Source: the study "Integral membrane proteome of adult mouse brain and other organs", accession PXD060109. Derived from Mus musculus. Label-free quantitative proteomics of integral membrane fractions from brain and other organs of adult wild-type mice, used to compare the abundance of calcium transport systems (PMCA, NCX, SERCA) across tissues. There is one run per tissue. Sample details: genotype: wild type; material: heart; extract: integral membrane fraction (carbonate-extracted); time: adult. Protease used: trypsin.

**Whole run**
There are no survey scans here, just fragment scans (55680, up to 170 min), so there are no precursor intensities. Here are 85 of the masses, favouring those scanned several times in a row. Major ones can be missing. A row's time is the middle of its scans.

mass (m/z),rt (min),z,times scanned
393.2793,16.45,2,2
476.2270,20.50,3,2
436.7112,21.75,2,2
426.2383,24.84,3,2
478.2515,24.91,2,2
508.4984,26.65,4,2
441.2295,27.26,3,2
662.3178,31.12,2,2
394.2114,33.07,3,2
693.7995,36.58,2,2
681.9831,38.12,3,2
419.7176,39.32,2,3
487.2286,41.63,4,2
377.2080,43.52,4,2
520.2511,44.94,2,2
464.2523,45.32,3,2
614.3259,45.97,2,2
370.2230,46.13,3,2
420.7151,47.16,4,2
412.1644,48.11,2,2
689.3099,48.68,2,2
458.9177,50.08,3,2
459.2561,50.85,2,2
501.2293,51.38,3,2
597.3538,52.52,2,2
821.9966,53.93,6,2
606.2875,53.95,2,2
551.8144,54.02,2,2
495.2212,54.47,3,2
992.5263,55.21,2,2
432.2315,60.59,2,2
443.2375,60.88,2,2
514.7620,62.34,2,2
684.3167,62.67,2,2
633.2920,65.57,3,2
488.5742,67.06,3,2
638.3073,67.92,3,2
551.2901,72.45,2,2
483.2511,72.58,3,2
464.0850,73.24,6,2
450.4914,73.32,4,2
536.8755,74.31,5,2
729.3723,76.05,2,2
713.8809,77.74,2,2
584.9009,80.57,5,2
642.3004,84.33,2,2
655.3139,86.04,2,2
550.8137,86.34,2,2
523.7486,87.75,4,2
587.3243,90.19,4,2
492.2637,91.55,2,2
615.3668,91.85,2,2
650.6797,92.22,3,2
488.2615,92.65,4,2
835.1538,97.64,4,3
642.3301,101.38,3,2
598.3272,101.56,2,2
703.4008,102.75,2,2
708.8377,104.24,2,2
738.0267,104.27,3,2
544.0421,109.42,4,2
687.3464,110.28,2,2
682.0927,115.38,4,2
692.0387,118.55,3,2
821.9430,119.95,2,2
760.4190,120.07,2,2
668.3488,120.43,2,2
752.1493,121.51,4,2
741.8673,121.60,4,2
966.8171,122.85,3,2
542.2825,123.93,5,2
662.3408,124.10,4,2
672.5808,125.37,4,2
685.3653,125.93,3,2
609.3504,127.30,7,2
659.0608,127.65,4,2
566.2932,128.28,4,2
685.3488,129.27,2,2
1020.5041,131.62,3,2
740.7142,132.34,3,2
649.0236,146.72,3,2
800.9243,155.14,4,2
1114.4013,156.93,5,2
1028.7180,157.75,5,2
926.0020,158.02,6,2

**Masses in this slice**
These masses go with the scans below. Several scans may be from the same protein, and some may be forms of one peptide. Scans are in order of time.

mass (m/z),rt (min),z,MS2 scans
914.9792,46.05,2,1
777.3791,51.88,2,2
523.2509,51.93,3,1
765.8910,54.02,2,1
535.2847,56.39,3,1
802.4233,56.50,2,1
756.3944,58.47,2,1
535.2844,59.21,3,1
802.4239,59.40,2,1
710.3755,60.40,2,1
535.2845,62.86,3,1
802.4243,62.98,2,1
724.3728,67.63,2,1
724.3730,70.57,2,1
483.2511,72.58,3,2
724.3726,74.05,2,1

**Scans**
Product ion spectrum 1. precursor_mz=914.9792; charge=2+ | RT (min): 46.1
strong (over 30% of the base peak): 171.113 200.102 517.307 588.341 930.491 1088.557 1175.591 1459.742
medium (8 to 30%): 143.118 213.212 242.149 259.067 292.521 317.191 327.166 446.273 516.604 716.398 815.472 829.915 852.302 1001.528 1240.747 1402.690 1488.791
Identified fragments:
446.273  y3 +K(+57.02)NK
517.307  y4 +A
588.341  y5 +A
716.398  y6 +Q
815.472  y7 +V
930.491  y8 +D
1001.528  y9 +A
1088.557  y10 +S
1175.591  y11 +S
1402.690  y13 +NL
1459.742  y14 +G
829.915  y16++ +AQ
171.113  b2 +AV
242.149  b3 +A
143.118  a2
200.102  int. AQ
Candidate sequences:
1. AVAQGNLSSADVQAAK(+57.02)NK (0.70)
2. something unlisted (0.30)
From: Cytochrome b-c1 complex subunit 2, mitochondrial (Uqcrc2, Q9DB77), if the peptide is right

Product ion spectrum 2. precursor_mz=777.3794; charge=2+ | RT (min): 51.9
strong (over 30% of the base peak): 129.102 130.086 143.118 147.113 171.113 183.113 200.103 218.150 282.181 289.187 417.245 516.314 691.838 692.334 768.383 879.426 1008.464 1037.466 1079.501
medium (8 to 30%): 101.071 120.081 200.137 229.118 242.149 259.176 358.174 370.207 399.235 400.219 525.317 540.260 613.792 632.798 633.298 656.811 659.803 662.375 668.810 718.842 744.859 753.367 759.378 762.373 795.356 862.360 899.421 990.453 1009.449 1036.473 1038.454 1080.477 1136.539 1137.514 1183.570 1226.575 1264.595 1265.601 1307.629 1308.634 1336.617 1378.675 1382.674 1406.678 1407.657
Identified fragments:
147.113  y1 +K
218.150  y2 +A
289.187  y3 +A
417.245  y4 +Q
516.314  y5 +V
656.811  y13++
692.334  y14++ +A
171.113  b2 +AV
242.149  b3 +A
370.207  b4 +Q
1038.454  b11
1137.514  b12 +V
1336.617  b14 +QA
1407.657  b15 +A
129.102  y1-H2O
130.086  y1-NH3
200.137  y2-H2O
399.235  y4-H2O
400.219  y4-NH3
795.356  y8-H2O
143.118  a2
768.383  p-H2O++
200.103  int. AQ
101.071  Imm-Q
Candidate sequences:
1. AVAQGNLSSADVQAAK, carrying an aluminium ion in place of three protons (+23.958 Da) at an undetermined site (0.90)
From: Cytochrome b-c1 complex subunit 2, mitochondrial (Uqcrc2, Q9DB77)

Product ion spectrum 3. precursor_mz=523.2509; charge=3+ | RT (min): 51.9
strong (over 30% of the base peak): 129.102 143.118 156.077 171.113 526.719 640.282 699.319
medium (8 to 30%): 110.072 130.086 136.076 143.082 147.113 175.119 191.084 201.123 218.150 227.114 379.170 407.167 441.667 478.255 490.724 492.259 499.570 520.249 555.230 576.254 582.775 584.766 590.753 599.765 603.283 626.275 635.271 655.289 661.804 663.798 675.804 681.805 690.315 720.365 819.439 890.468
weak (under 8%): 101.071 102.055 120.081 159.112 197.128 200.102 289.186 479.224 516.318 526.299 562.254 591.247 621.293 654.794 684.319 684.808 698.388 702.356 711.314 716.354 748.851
Compared with scan 2, this peptide measures about 13.99 Da heavier. Shared peaks include scan 2's b2, y1, y2, y3 and y5. Moved by the same mass, divided by the ion's charge: that scan's y13++ to 663.798, y14++ to 699.319.
Identified fragments:
147.113  y1 +K
218.150  y2 +A
289.186  y3 +A
516.318  y5 +VQ
599.765  y12++
663.798  y13++ +Q
699.319  y14++ +A
748.851  y15++ +V
499.570  y15+++
171.113  b2 +AV
129.102  y1-H2O
130.086  y1-NH3
201.123  y2-NH3
562.254  y11-H2O++
654.794  y13-H2O++
655.289  y13-NH3++
690.315  y14-H2O++
143.118  a2
101.071  Imm-Q
Candidate sequences:
1. AVAQGNLSSADVQAAK with a calcium ion in place of two protons (+37.947 Da) (unlocalised) (0.90)
From: Cytochrome b-c1 complex subunit 2, mitochondrial (Uqcrc2, Q9DB77)

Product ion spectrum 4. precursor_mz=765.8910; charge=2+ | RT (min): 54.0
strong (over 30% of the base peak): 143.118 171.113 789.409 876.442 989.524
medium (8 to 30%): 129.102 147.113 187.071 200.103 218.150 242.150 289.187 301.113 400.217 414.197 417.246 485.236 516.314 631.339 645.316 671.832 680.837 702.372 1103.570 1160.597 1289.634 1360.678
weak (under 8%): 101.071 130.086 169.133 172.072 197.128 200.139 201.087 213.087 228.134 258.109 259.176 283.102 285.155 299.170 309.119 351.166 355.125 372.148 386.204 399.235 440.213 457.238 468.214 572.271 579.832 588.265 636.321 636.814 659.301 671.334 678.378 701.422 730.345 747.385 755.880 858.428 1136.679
Relative to scan 2, this peptide measures about 22.98 Da lighter. The peaks in common include that scan's b2, b3, y1, y2, y3, y4 and y5. Shifted by that mass, divided by the ion's charge: scan 2's y13++ to 645.316, y14++ to 680.837.
Identified fragments:
147.113  y1 +K
218.150  y2 +A
289.187  y3 +A
417.246  y4 +Q
516.314  y5 +V
631.339  y6 +D
702.372  y7 +A
789.409  y8 +S
876.442  y9 +S
989.524  y10 +L
1103.570  y11 +N
1160.597  y12 +G
1289.634  y13 +Q(+0.98)
645.316  y13++
1360.678  y14 +A
680.837  y14++
171.113  b2 +AV
242.150  b3 +A
129.102  y1-H2O
130.086  y1-NH3
200.139  y2-H2O
399.235  y4-H2O
400.217  y4-NH3
386.204  y8-H2O++
858.428  y9-H2O
671.832  y14-H2O++
143.118  a2
172.072  int. GN
187.071  int. Q(+0.98)G
200.103  int. QA
201.087  int. AQ(+0.98)
228.134  int. NL
258.109  int. AQ(+0.98)G
285.155  int. GNL
299.170  int. VQA
301.113  int. Q(+0.98)GN
414.197  int. Q(+0.98)GNL
101.071  Imm-Q
Candidate sequences:
1. AVAQ(+0.98)GNLSSADVQAAK (0.99)
From: Cytochrome b-c1 complex subunit 2, mitochondrial (Uqcrc2, Q9DB77)

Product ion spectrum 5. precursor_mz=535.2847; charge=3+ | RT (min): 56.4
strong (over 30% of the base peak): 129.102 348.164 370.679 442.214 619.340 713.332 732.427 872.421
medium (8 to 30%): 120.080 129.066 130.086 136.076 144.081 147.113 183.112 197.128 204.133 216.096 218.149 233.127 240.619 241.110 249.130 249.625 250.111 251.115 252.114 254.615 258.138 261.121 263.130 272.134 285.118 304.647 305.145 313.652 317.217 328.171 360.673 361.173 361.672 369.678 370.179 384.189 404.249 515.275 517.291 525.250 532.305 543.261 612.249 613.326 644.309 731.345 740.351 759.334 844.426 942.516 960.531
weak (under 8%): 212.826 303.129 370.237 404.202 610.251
Identified fragments:
147.113  y1 +K
218.149  y2 +A
317.217  y3 +V
404.249  y4 +S
532.305  y5 +Q
619.340  y6 +S
732.427  y7 +L
960.531  y9 +S(+27.99)L
328.171  b3 +RGN
442.214  b4 +N
543.261  b5 +T
272.134  b5++
644.309  b6 +T
759.334  b7 +S(+27.99)
872.421  b8 +L
129.102  y1-H2O
130.086  y1-NH3
515.275  y5-NH3
942.516  y9-H2O
525.250  b5-H2O
263.130  b5-H2O++
313.652  b6-H2O++
731.345  a7
844.426  a8
216.096  int. NT
285.118  int. SQS-H2O
303.129  int. SQS
Candidate sequences:
1. RGNNTTS(+27.99)LLSQSVAK (0.75)
2. something unlisted (0.25)
From: Cytochrome b-c1 complex subunit 2, mitochondrial (Uqcrc2, Q9DB77), if the peptide is right

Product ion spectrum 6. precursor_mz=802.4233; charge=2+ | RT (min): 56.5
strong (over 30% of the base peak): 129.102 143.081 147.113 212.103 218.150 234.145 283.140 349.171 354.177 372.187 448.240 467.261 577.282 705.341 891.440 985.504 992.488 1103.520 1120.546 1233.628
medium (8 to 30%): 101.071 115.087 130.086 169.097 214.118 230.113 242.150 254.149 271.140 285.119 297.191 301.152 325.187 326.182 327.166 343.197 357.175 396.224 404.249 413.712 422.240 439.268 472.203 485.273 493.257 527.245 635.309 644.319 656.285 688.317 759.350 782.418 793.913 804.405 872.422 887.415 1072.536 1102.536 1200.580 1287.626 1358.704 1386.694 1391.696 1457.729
Identified fragments:
147.113  y1 +K
218.150  y2 +A
404.249  y4 +SV
872.422  b8
985.504  b9 +L
493.257  b9++
1072.536  b10 +S
1287.626  b12 +QS
1386.694  b13 +V
1457.729  b14 +A
129.102  y1-H2O
130.086  y1-NH3
635.309  b12-H2O++
1358.704  a13
793.913  p-NH3++
101.071  Imm-Q
Candidate sequences:
1. RGNNTTS(+27.99)LLSQSVAK (0.30)
2. RGNNT(+27.99)TSLLSQSVAK (0.25)
3. RGNNTT(+27.99)SLLSQSVAK (0.25)
4. something unlisted (0.20)
Localization is not certain.
From: Cytochrome b-c1 complex subunit 2, mitochondrial (Uqcrc2, Q9DB77)

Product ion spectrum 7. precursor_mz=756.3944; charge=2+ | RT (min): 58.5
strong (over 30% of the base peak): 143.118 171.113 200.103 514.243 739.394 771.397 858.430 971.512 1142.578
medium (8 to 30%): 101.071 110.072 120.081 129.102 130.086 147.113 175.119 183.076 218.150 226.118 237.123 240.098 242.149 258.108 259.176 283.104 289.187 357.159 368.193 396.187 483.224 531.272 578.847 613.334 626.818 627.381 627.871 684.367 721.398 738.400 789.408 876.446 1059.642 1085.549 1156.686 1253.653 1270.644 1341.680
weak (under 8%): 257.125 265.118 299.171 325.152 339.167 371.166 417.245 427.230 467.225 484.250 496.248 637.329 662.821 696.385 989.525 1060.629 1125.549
Identified fragments: no assignments
Candidate sequences: unknown

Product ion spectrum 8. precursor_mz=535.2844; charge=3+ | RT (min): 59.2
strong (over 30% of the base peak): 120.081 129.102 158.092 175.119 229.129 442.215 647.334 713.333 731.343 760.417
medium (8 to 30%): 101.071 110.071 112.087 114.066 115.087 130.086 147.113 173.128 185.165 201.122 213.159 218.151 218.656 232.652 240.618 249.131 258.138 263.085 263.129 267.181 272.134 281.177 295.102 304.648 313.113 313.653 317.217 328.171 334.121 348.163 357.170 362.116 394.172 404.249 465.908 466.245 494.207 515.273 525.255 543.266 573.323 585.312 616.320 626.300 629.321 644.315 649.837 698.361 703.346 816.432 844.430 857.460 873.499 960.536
Identified fragments:
147.113  y1 +K
218.151  y2 +A
317.217  y3 +V
404.249  y4 +S
647.334  y6 +S(+27.99)Q
760.417  y7 +L
873.499  y8 +L
960.536  y9 +S
328.171  b3 +RGN
442.215  b4 +N
543.266  b5 +T
272.134  b5++
644.315  b6 +T
731.343  b7 +S
844.430  b8 +L
129.102  y1-H2O
130.086  y1-NH3
201.122  y2-NH3
629.321  y6-H2O
525.255  b5-H2O
263.129  b5-H2O++
626.300  b6-H2O
313.653  b6-H2O++
713.333  b7-H2O
357.170  b7-H2O++
703.346  a7
816.432  a8
101.071  Imm-Q
112.087  Imm-R-NH3
Candidate sequences:
1. RGNNTTSLLS(+27.99)QSVAK (0.90)
From: Cytochrome b-c1 complex subunit 2, mitochondrial (Uqcrc2, Q9DB77)

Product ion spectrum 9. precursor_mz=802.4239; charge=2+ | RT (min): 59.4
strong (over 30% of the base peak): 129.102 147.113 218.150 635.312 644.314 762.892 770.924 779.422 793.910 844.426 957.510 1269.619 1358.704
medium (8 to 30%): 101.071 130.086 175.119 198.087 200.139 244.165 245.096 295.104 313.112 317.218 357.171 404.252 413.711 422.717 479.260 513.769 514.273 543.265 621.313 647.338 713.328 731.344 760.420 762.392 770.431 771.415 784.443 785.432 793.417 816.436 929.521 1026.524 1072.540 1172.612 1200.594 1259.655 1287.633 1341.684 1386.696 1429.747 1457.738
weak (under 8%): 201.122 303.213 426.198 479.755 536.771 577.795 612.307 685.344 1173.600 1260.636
The same neutral mass as scan 8, at another charge and at about the same time. Shared peaks include that scan's b7, b8, y1, y2, y3, y4, y6 and y7.
Identified fragments:
147.113  y1 +K
218.150  y2 +A
317.218  y3 +V
404.252  y4 +S
647.338  y6 +S(+27.99)Q
760.420  y7 +L
543.265  b5
644.314  b6 +T
731.344  b7 +S
844.426  b8 +L
422.717  b8++
957.510  b9 +L
479.260  b9++
1072.540  b10 +S(+27.99)
536.771  b10++
1200.594  b11 +Q
1287.633  b12 +S
1386.696  b13 +V
1457.738  b14 +A
129.102  y1-H2O
130.086  y1-NH3
200.139  y2-H2O
201.122  y2-NH3
1259.655  y12-NH3
713.328  b7-H2O
357.171  b7-H2O++
413.711  b8-H2O++
1269.619  b12-H2O
635.312  b12-H2O++
685.344  b13-NH3++
816.436  a8
929.521  a9
1358.704  a13
1429.747  a14
793.417  p-H2O++
793.910  p-NH3++
101.071  Imm-Q
Candidate sequences:
1. RGNNTTSLLS(+27.99)QSVAK (0.90)
From: Cytochrome b-c1 complex subunit 2, mitochondrial (Uqcrc2, Q9DB77)

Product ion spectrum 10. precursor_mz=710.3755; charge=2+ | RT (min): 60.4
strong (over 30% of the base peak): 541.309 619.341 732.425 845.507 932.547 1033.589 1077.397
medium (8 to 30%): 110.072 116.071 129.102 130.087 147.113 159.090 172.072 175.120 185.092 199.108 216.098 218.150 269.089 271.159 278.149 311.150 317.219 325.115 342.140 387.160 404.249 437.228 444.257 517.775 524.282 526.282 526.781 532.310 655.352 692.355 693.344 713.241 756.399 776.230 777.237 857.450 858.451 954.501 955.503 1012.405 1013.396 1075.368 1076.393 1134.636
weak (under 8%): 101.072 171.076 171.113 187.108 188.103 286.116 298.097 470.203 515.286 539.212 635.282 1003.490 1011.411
Against scan 8, this peptide measures about 184.09 Da lighter. Recurring here: scan 8's y1, y2, y3 and y4.
Identified fragments:
147.113  y1 +K
218.150  y2 +A
317.219  y3 +V
404.249  y4 +S
532.310  y5 +Q
619.341  y6 +S
732.425  y7 +L
845.507  y8 +L
932.547  y9 +S
1033.589  y10 +T
1134.636  y11 +T
172.072  b2 +GN
286.116  b3 +N
387.160  b4 +T
129.102  y1-H2O
130.087  y1-NH3
515.286  y5-NH3
269.089  b3-NH3
470.203  b5-H2O
101.072  Imm-Q
Candidate sequences:
1. GNNTTSLLSQSVAK (0.99)
From: Cytochrome b-c1 complex subunit 2, mitochondrial (Uqcrc2, Q9DB77)
Another precursor seems to contribute: WLHC(+57.02)M(+15.99)TDDPPTTNPPTAR/3 at m/z 709.32, with y1 175.120, b3 437.228, y4 444.257, y5 541.309, y6 655.352, y7 756.399, y8 857.450, y9 954.501

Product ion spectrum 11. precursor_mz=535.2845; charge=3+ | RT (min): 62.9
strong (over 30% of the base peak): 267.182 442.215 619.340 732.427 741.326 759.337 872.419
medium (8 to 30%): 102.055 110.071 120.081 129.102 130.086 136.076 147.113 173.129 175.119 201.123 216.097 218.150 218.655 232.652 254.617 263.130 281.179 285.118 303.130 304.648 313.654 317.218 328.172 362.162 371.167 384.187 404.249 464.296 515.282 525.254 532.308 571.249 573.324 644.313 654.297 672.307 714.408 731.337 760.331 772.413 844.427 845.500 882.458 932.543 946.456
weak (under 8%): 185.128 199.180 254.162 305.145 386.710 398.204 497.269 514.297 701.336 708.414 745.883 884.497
Identified fragments:
147.113  y1 +K
218.150  y2 +A
317.218  y3 +V
404.249  y4 +S
532.308  y5 +Q
619.340  y6 +S
732.427  y7 +L
845.500  y8 +L
932.543  y9 +S
328.172  b3 +RGN
442.215  b4 +N
672.307  b6 +T(+27.99)T
759.337  b7 +S
872.419  b8 +L
644.313  b12++
129.102  y1-H2O
130.086  y1-NH3
201.123  y2-NH3
514.297  y5-H2O
515.282  y5-NH3
714.408  y7-H2O
654.297  b6-H2O
741.326  b7-H2O
371.167  b7-H2O++
731.337  a7
844.427  a8
216.097  int. SQ
285.118  int. SQS-H2O
303.130  int. SQS
Candidate sequences:
1. RGNNT(+27.99)TSLLSQSVAK (0.45)
2. RGNNTT(+27.99)SLLSQSVAK (0.45)
Localization is not certain.
From: Cytochrome b-c1 complex subunit 2, mitochondrial (Uqcrc2, Q9DB77)

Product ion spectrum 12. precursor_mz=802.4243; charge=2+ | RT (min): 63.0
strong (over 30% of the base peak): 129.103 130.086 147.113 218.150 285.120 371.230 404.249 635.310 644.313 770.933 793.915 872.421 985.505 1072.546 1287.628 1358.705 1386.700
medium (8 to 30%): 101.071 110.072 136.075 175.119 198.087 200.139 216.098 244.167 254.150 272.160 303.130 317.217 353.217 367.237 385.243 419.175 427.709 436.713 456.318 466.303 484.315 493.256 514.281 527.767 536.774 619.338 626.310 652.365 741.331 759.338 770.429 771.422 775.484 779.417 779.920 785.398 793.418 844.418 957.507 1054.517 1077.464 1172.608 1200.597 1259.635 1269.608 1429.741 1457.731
Same precursor as scan 9, but 4 min later. A modification may sit on another residue here, which would move the fragments between the two sites. Shared peaks include that scan's b11, b12, b13, b14, y1, y2, y3 and y4.
Identified fragments:
147.113  y1 +K
218.150  y2 +A
317.217  y3 +V
404.249  y4 +S
619.338  y6 +SQ
644.313  b6
759.338  b7 +S(+27.99)
872.421  b8 +L
436.713  b8++
985.505  b9 +L
493.256  b9++
1072.546  b10 +S
536.774  b10++
1200.597  b11 +Q
1287.628  b12 +S
1386.700  b13 +V
1457.731  b14 +A
129.103  y1-H2O
130.086  y1-NH3
200.139  y2-H2O
741.331  b7-H2O
427.709  b8-H2O++
527.767  b10-H2O++
1269.608  b12-H2O
635.310  b12-H2O++
957.507  a9
1172.608  a11
1259.635  a12
1358.705  a13
1429.741  a14
793.418  p-H2O++
793.915  p-NH3++
198.087  int. NT-H2O
216.098  int. NT
285.120  int. SQS-H2O
303.130  int. SQS
101.071  Imm-Q
Candidate sequences:
1. RGNNTTS(+27.99)LLSQSVAK (0.80)
2. something unlisted (0.20)
From: Cytochrome b-c1 complex subunit 2, mitochondrial (Uqcrc2, Q9DB77), if the peptide is right

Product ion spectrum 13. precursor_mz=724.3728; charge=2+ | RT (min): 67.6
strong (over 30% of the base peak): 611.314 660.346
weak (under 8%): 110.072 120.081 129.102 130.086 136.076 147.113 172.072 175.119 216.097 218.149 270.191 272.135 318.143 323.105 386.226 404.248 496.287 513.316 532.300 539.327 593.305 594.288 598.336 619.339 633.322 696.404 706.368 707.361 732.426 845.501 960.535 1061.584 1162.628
Identified fragments:
147.113  y1 +K
218.149  y2 +A
404.248  y4 +SV
532.300  y5 +Q
619.339  y6 +S
732.426  y7 +L
845.501  y8 +L
960.535  y9 +S(+27.99)
1061.584  y10 +T
1162.628  y11 +T
172.072  b2 +GN
129.102  y1-H2O
130.086  y1-NH3
Candidate sequences:
1. GNNTTS(+27.99)LLSQSVAK (0.40)
2. something unlisted (0.60)
From: Cytochrome b-c1 complex subunit 2, mitochondrial (Uqcrc2, Q9DB77), if the peptide is right

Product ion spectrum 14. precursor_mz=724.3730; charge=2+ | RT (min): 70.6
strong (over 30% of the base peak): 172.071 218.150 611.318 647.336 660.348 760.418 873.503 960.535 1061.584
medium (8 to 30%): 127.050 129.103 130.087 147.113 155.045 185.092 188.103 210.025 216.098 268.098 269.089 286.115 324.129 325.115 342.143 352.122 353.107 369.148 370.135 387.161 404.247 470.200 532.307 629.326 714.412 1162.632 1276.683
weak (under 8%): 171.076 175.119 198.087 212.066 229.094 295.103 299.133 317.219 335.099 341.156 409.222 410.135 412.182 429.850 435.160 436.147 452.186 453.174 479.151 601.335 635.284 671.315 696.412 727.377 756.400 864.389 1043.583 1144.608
Against scan 10, this peptide measures about 28.00 Da heavier. The peaks in common include scan 10's b2, b3, b4, y1, y2, y3, y4 and y5. Moved by the same mass: scan 10's y6 to 647.336, y7 to 760.418, y8 to 873.503, y9 to 960.535, y10 to 1061.584.
Identified fragments:
147.113  y1 +K
218.150  y2 +A
317.219  y3 +V
404.247  y4 +S
532.307  y5 +Q
647.336  y6 +S(+27.99)
760.418  y7 +L
873.503  y8 +L
960.535  y9 +S
1061.584  y10 +T
1162.632  y11 +T
1276.683  y12 +N
172.071  b2 +GN
286.115  b3 +N
387.161  b4 +T
129.103  y1-H2O
130.087  y1-NH3
629.326  y6-H2O
155.045  b2-NH3
269.089  b3-NH3
369.148  b4-H2O
370.135  b4-NH3
470.200  b5-H2O
188.103  int. NT-CO
198.087  int. NT-H2O
216.098  int. NT
229.094  int. NN
Candidate sequences:
1. GNNTTSLLS(+27.99)QSVAK (0.90)
From: Cytochrome b-c1 complex subunit 2, mitochondrial (Uqcrc2, Q9DB77)

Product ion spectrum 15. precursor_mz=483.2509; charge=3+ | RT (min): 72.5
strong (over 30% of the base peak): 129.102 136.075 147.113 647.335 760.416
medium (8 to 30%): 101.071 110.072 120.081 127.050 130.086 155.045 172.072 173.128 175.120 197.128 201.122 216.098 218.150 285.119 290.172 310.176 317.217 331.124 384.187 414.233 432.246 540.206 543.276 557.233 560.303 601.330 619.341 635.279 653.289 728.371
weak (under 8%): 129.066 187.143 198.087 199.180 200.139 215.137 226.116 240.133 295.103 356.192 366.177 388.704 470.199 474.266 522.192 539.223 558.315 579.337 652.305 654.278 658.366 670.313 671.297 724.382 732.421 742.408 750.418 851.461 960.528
The same neutral mass as scan 14, at another charge, but 2 min later. A modification may sit on another residue here, which would move the fragments between the two sites. The peaks in common include scan 14's b2, y1, y2, y3, y6, y7 and y9.
Identified fragments:
147.113  y1 +K
218.150  y2 +A
317.217  y3 +V
432.246  y4 +S(+27.99)
560.303  y5 +Q
647.335  y6 +S
760.416  y7 +L
960.528  y9 +SL
172.072  b2 +GN
129.102  y1-H2O
130.086  y1-NH3
200.139  y2-H2O
201.122  y2-NH3
414.233  y4-H2O
543.276  y5-NH3
742.408  y7-H2O
155.045  b2-NH3
470.199  b5-H2O
557.233  b6-H2O
670.313  b7-H2O
671.297  b7-NH3
198.087  int. NT-H2O
216.098  int. NT
331.124  int. SQS(+27.99)
101.071  Imm-Q
Candidate sequences:
1. GNNTTSLLSQS(+27.99)VAK (0.90)
From: Cytochrome b-c1 complex subunit 2, mitochondrial (Uqcrc2, Q9DB77)

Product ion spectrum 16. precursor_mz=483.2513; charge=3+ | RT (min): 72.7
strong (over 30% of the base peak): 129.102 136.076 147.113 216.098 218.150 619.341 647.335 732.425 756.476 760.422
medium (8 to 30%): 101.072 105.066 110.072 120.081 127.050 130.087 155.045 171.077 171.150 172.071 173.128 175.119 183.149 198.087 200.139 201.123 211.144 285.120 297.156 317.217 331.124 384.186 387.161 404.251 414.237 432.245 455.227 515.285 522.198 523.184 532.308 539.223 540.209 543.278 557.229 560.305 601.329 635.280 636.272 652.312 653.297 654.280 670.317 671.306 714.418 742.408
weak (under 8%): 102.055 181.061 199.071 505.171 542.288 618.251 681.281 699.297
The same neutral mass as scan 14, in a different charge state, but 2 min later. A modification may sit on another residue here, which would move the fragments between the two sites. The peaks in common include scan 14's b2, b4, y1, y2, y3, y6 and y7.
Identified fragments:
147.113  y1 +K
218.150  y2 +A
317.217  y3 +V
432.245  y4 +S(+27.99)
560.305  y5 +Q
647.335  y6 +S
760.422  y7 +L
172.071  b2 +GN
387.161  b4 +NT
129.102  y1-H2O
130.087  y1-NH3
200.139  y2-H2O
201.123  y2-NH3
414.237  y4-H2O
542.288  y5-H2O
543.278  y5-NH3
742.408  y7-H2O
155.045  b2-NH3
557.229  b6-H2O
670.317  b7-H2O
331.124  int. SQS(+27.99)
101.072  Imm-Q
Candidate sequences:
1. GNNTTSLLSQS(+27.99)VAK (0.85)
2. something unlisted (0.15)
From: Cytochrome b-c1 complex subunit 2, mitochondrial (Uqcrc2, Q9DB77)

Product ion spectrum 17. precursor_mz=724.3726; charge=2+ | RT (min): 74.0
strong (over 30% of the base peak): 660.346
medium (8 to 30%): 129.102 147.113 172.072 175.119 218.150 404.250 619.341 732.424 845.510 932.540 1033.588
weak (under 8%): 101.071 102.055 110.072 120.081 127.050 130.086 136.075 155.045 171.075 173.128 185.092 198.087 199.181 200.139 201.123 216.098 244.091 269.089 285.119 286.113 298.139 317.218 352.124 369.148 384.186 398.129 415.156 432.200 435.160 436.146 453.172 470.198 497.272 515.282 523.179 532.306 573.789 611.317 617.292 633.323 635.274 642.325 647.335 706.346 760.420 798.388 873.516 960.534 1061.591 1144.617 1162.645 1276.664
Same neutral mass as scan 15, at another charge, but 2 min later. A modification may sit on another residue here, which would move the fragments between the two sites. Shared peaks include scan 15's b2, y1, y2 and y3.
Identified fragments:
147.113  y1 +K
218.150  y2 +A
317.218  y3 +V
404.250  y4 +S
532.306  y5 +Q
619.341  y6 +S
732.424  y7 +L
845.510  y8 +L
932.540  y9 +S
1033.588  y10 +T
1276.664  y12 +NT(+27.99)
172.072  b2 +GN
286.113  b3 +N
415.156  b4 +T(+27.99)
129.102  y1-H2O
130.086  y1-NH3
200.139  y2-H2O
201.123  y2-NH3
515.282  y5-NH3
1144.617  y11-H2O
155.045  b2-NH3
269.089  b3-NH3
398.129  b4-NH3
198.087  int. SQ-H2O
216.098  int. SQ
244.091  int. NT(+27.99)
101.071  Imm-Q
Candidate sequences:
1. GNNT(+27.99)TSLLSQSVAK (0.75)
2. GNNTTS(+27.99)LLSQSVAK (0.15)
Localization is not certain.
From: Cytochrome b-c1 complex subunit 2, mitochondrial (Uqcrc2, Q9DB77)

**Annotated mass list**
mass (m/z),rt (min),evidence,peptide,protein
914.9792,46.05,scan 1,AVAQGNLSSADVQAAK(+57.02)NK (uncertain),"Uqcrc2, if the peptide is right"
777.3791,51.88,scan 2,"AVAQGNLSSADVQAAK plus an aluminium ion in place of three protons (+23.958 Da), site not determined",Uqcrc2
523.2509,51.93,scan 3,AVAQGNLSSADVQAAK + a calcium ion in place of two protons (+37.947 Da) (site open),Uqcrc2
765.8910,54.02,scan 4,AVAQ(+0.98)GNLSSADVQAAK,Uqcrc2
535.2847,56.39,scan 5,RGNNTTS(+27.99)LLSQSVAK (uncertain),"Uqcrc2, if the peptide is right"
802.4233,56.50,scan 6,RGNNTTS(+27.99)LLSQSVAK (site uncertain),Uqcrc2
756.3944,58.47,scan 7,unlabelled,-
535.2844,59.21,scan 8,RGNNTTSLLS(+27.99)QSVAK,Uqcrc2
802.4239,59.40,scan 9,RGNNTTSLLS(+27.99)QSVAK,Uqcrc2
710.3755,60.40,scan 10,GNNTTSLLSQSVAK,Uqcrc2
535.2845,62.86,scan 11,RGNNT(+27.99)TSLLSQSVAK (site uncertain),Uqcrc2
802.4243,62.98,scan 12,RGNNTTS(+27.99)LLSQSVAK (uncertain),"Uqcrc2, if the peptide is right"
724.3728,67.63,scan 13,GNNTTS(+27.99)LLSQSVAK (only a guess),"Uqcrc2, if the peptide is right"
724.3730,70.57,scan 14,GNNTTSLLS(+27.99)QSVAK,Uqcrc2
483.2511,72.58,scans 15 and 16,GNNTTSLLSQS(+27.99)VAK,Uqcrc2
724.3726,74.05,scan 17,GNNT(+27.99)TSLLSQSVAK (site uncertain),Uqcrc2

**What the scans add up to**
- Scans 2, 3, 4, 6, 8, 9, 10, 11, 14, 15, 16 and 17: 3 peptides of Cytochrome b-c1 complex subunit 2, mitochondrial (Uqcrc2, Q9DB77). These scans cover residues 301-315 and 360-375 of its 453 residues. Scans 1, 5, 12 and 13 may belong here too.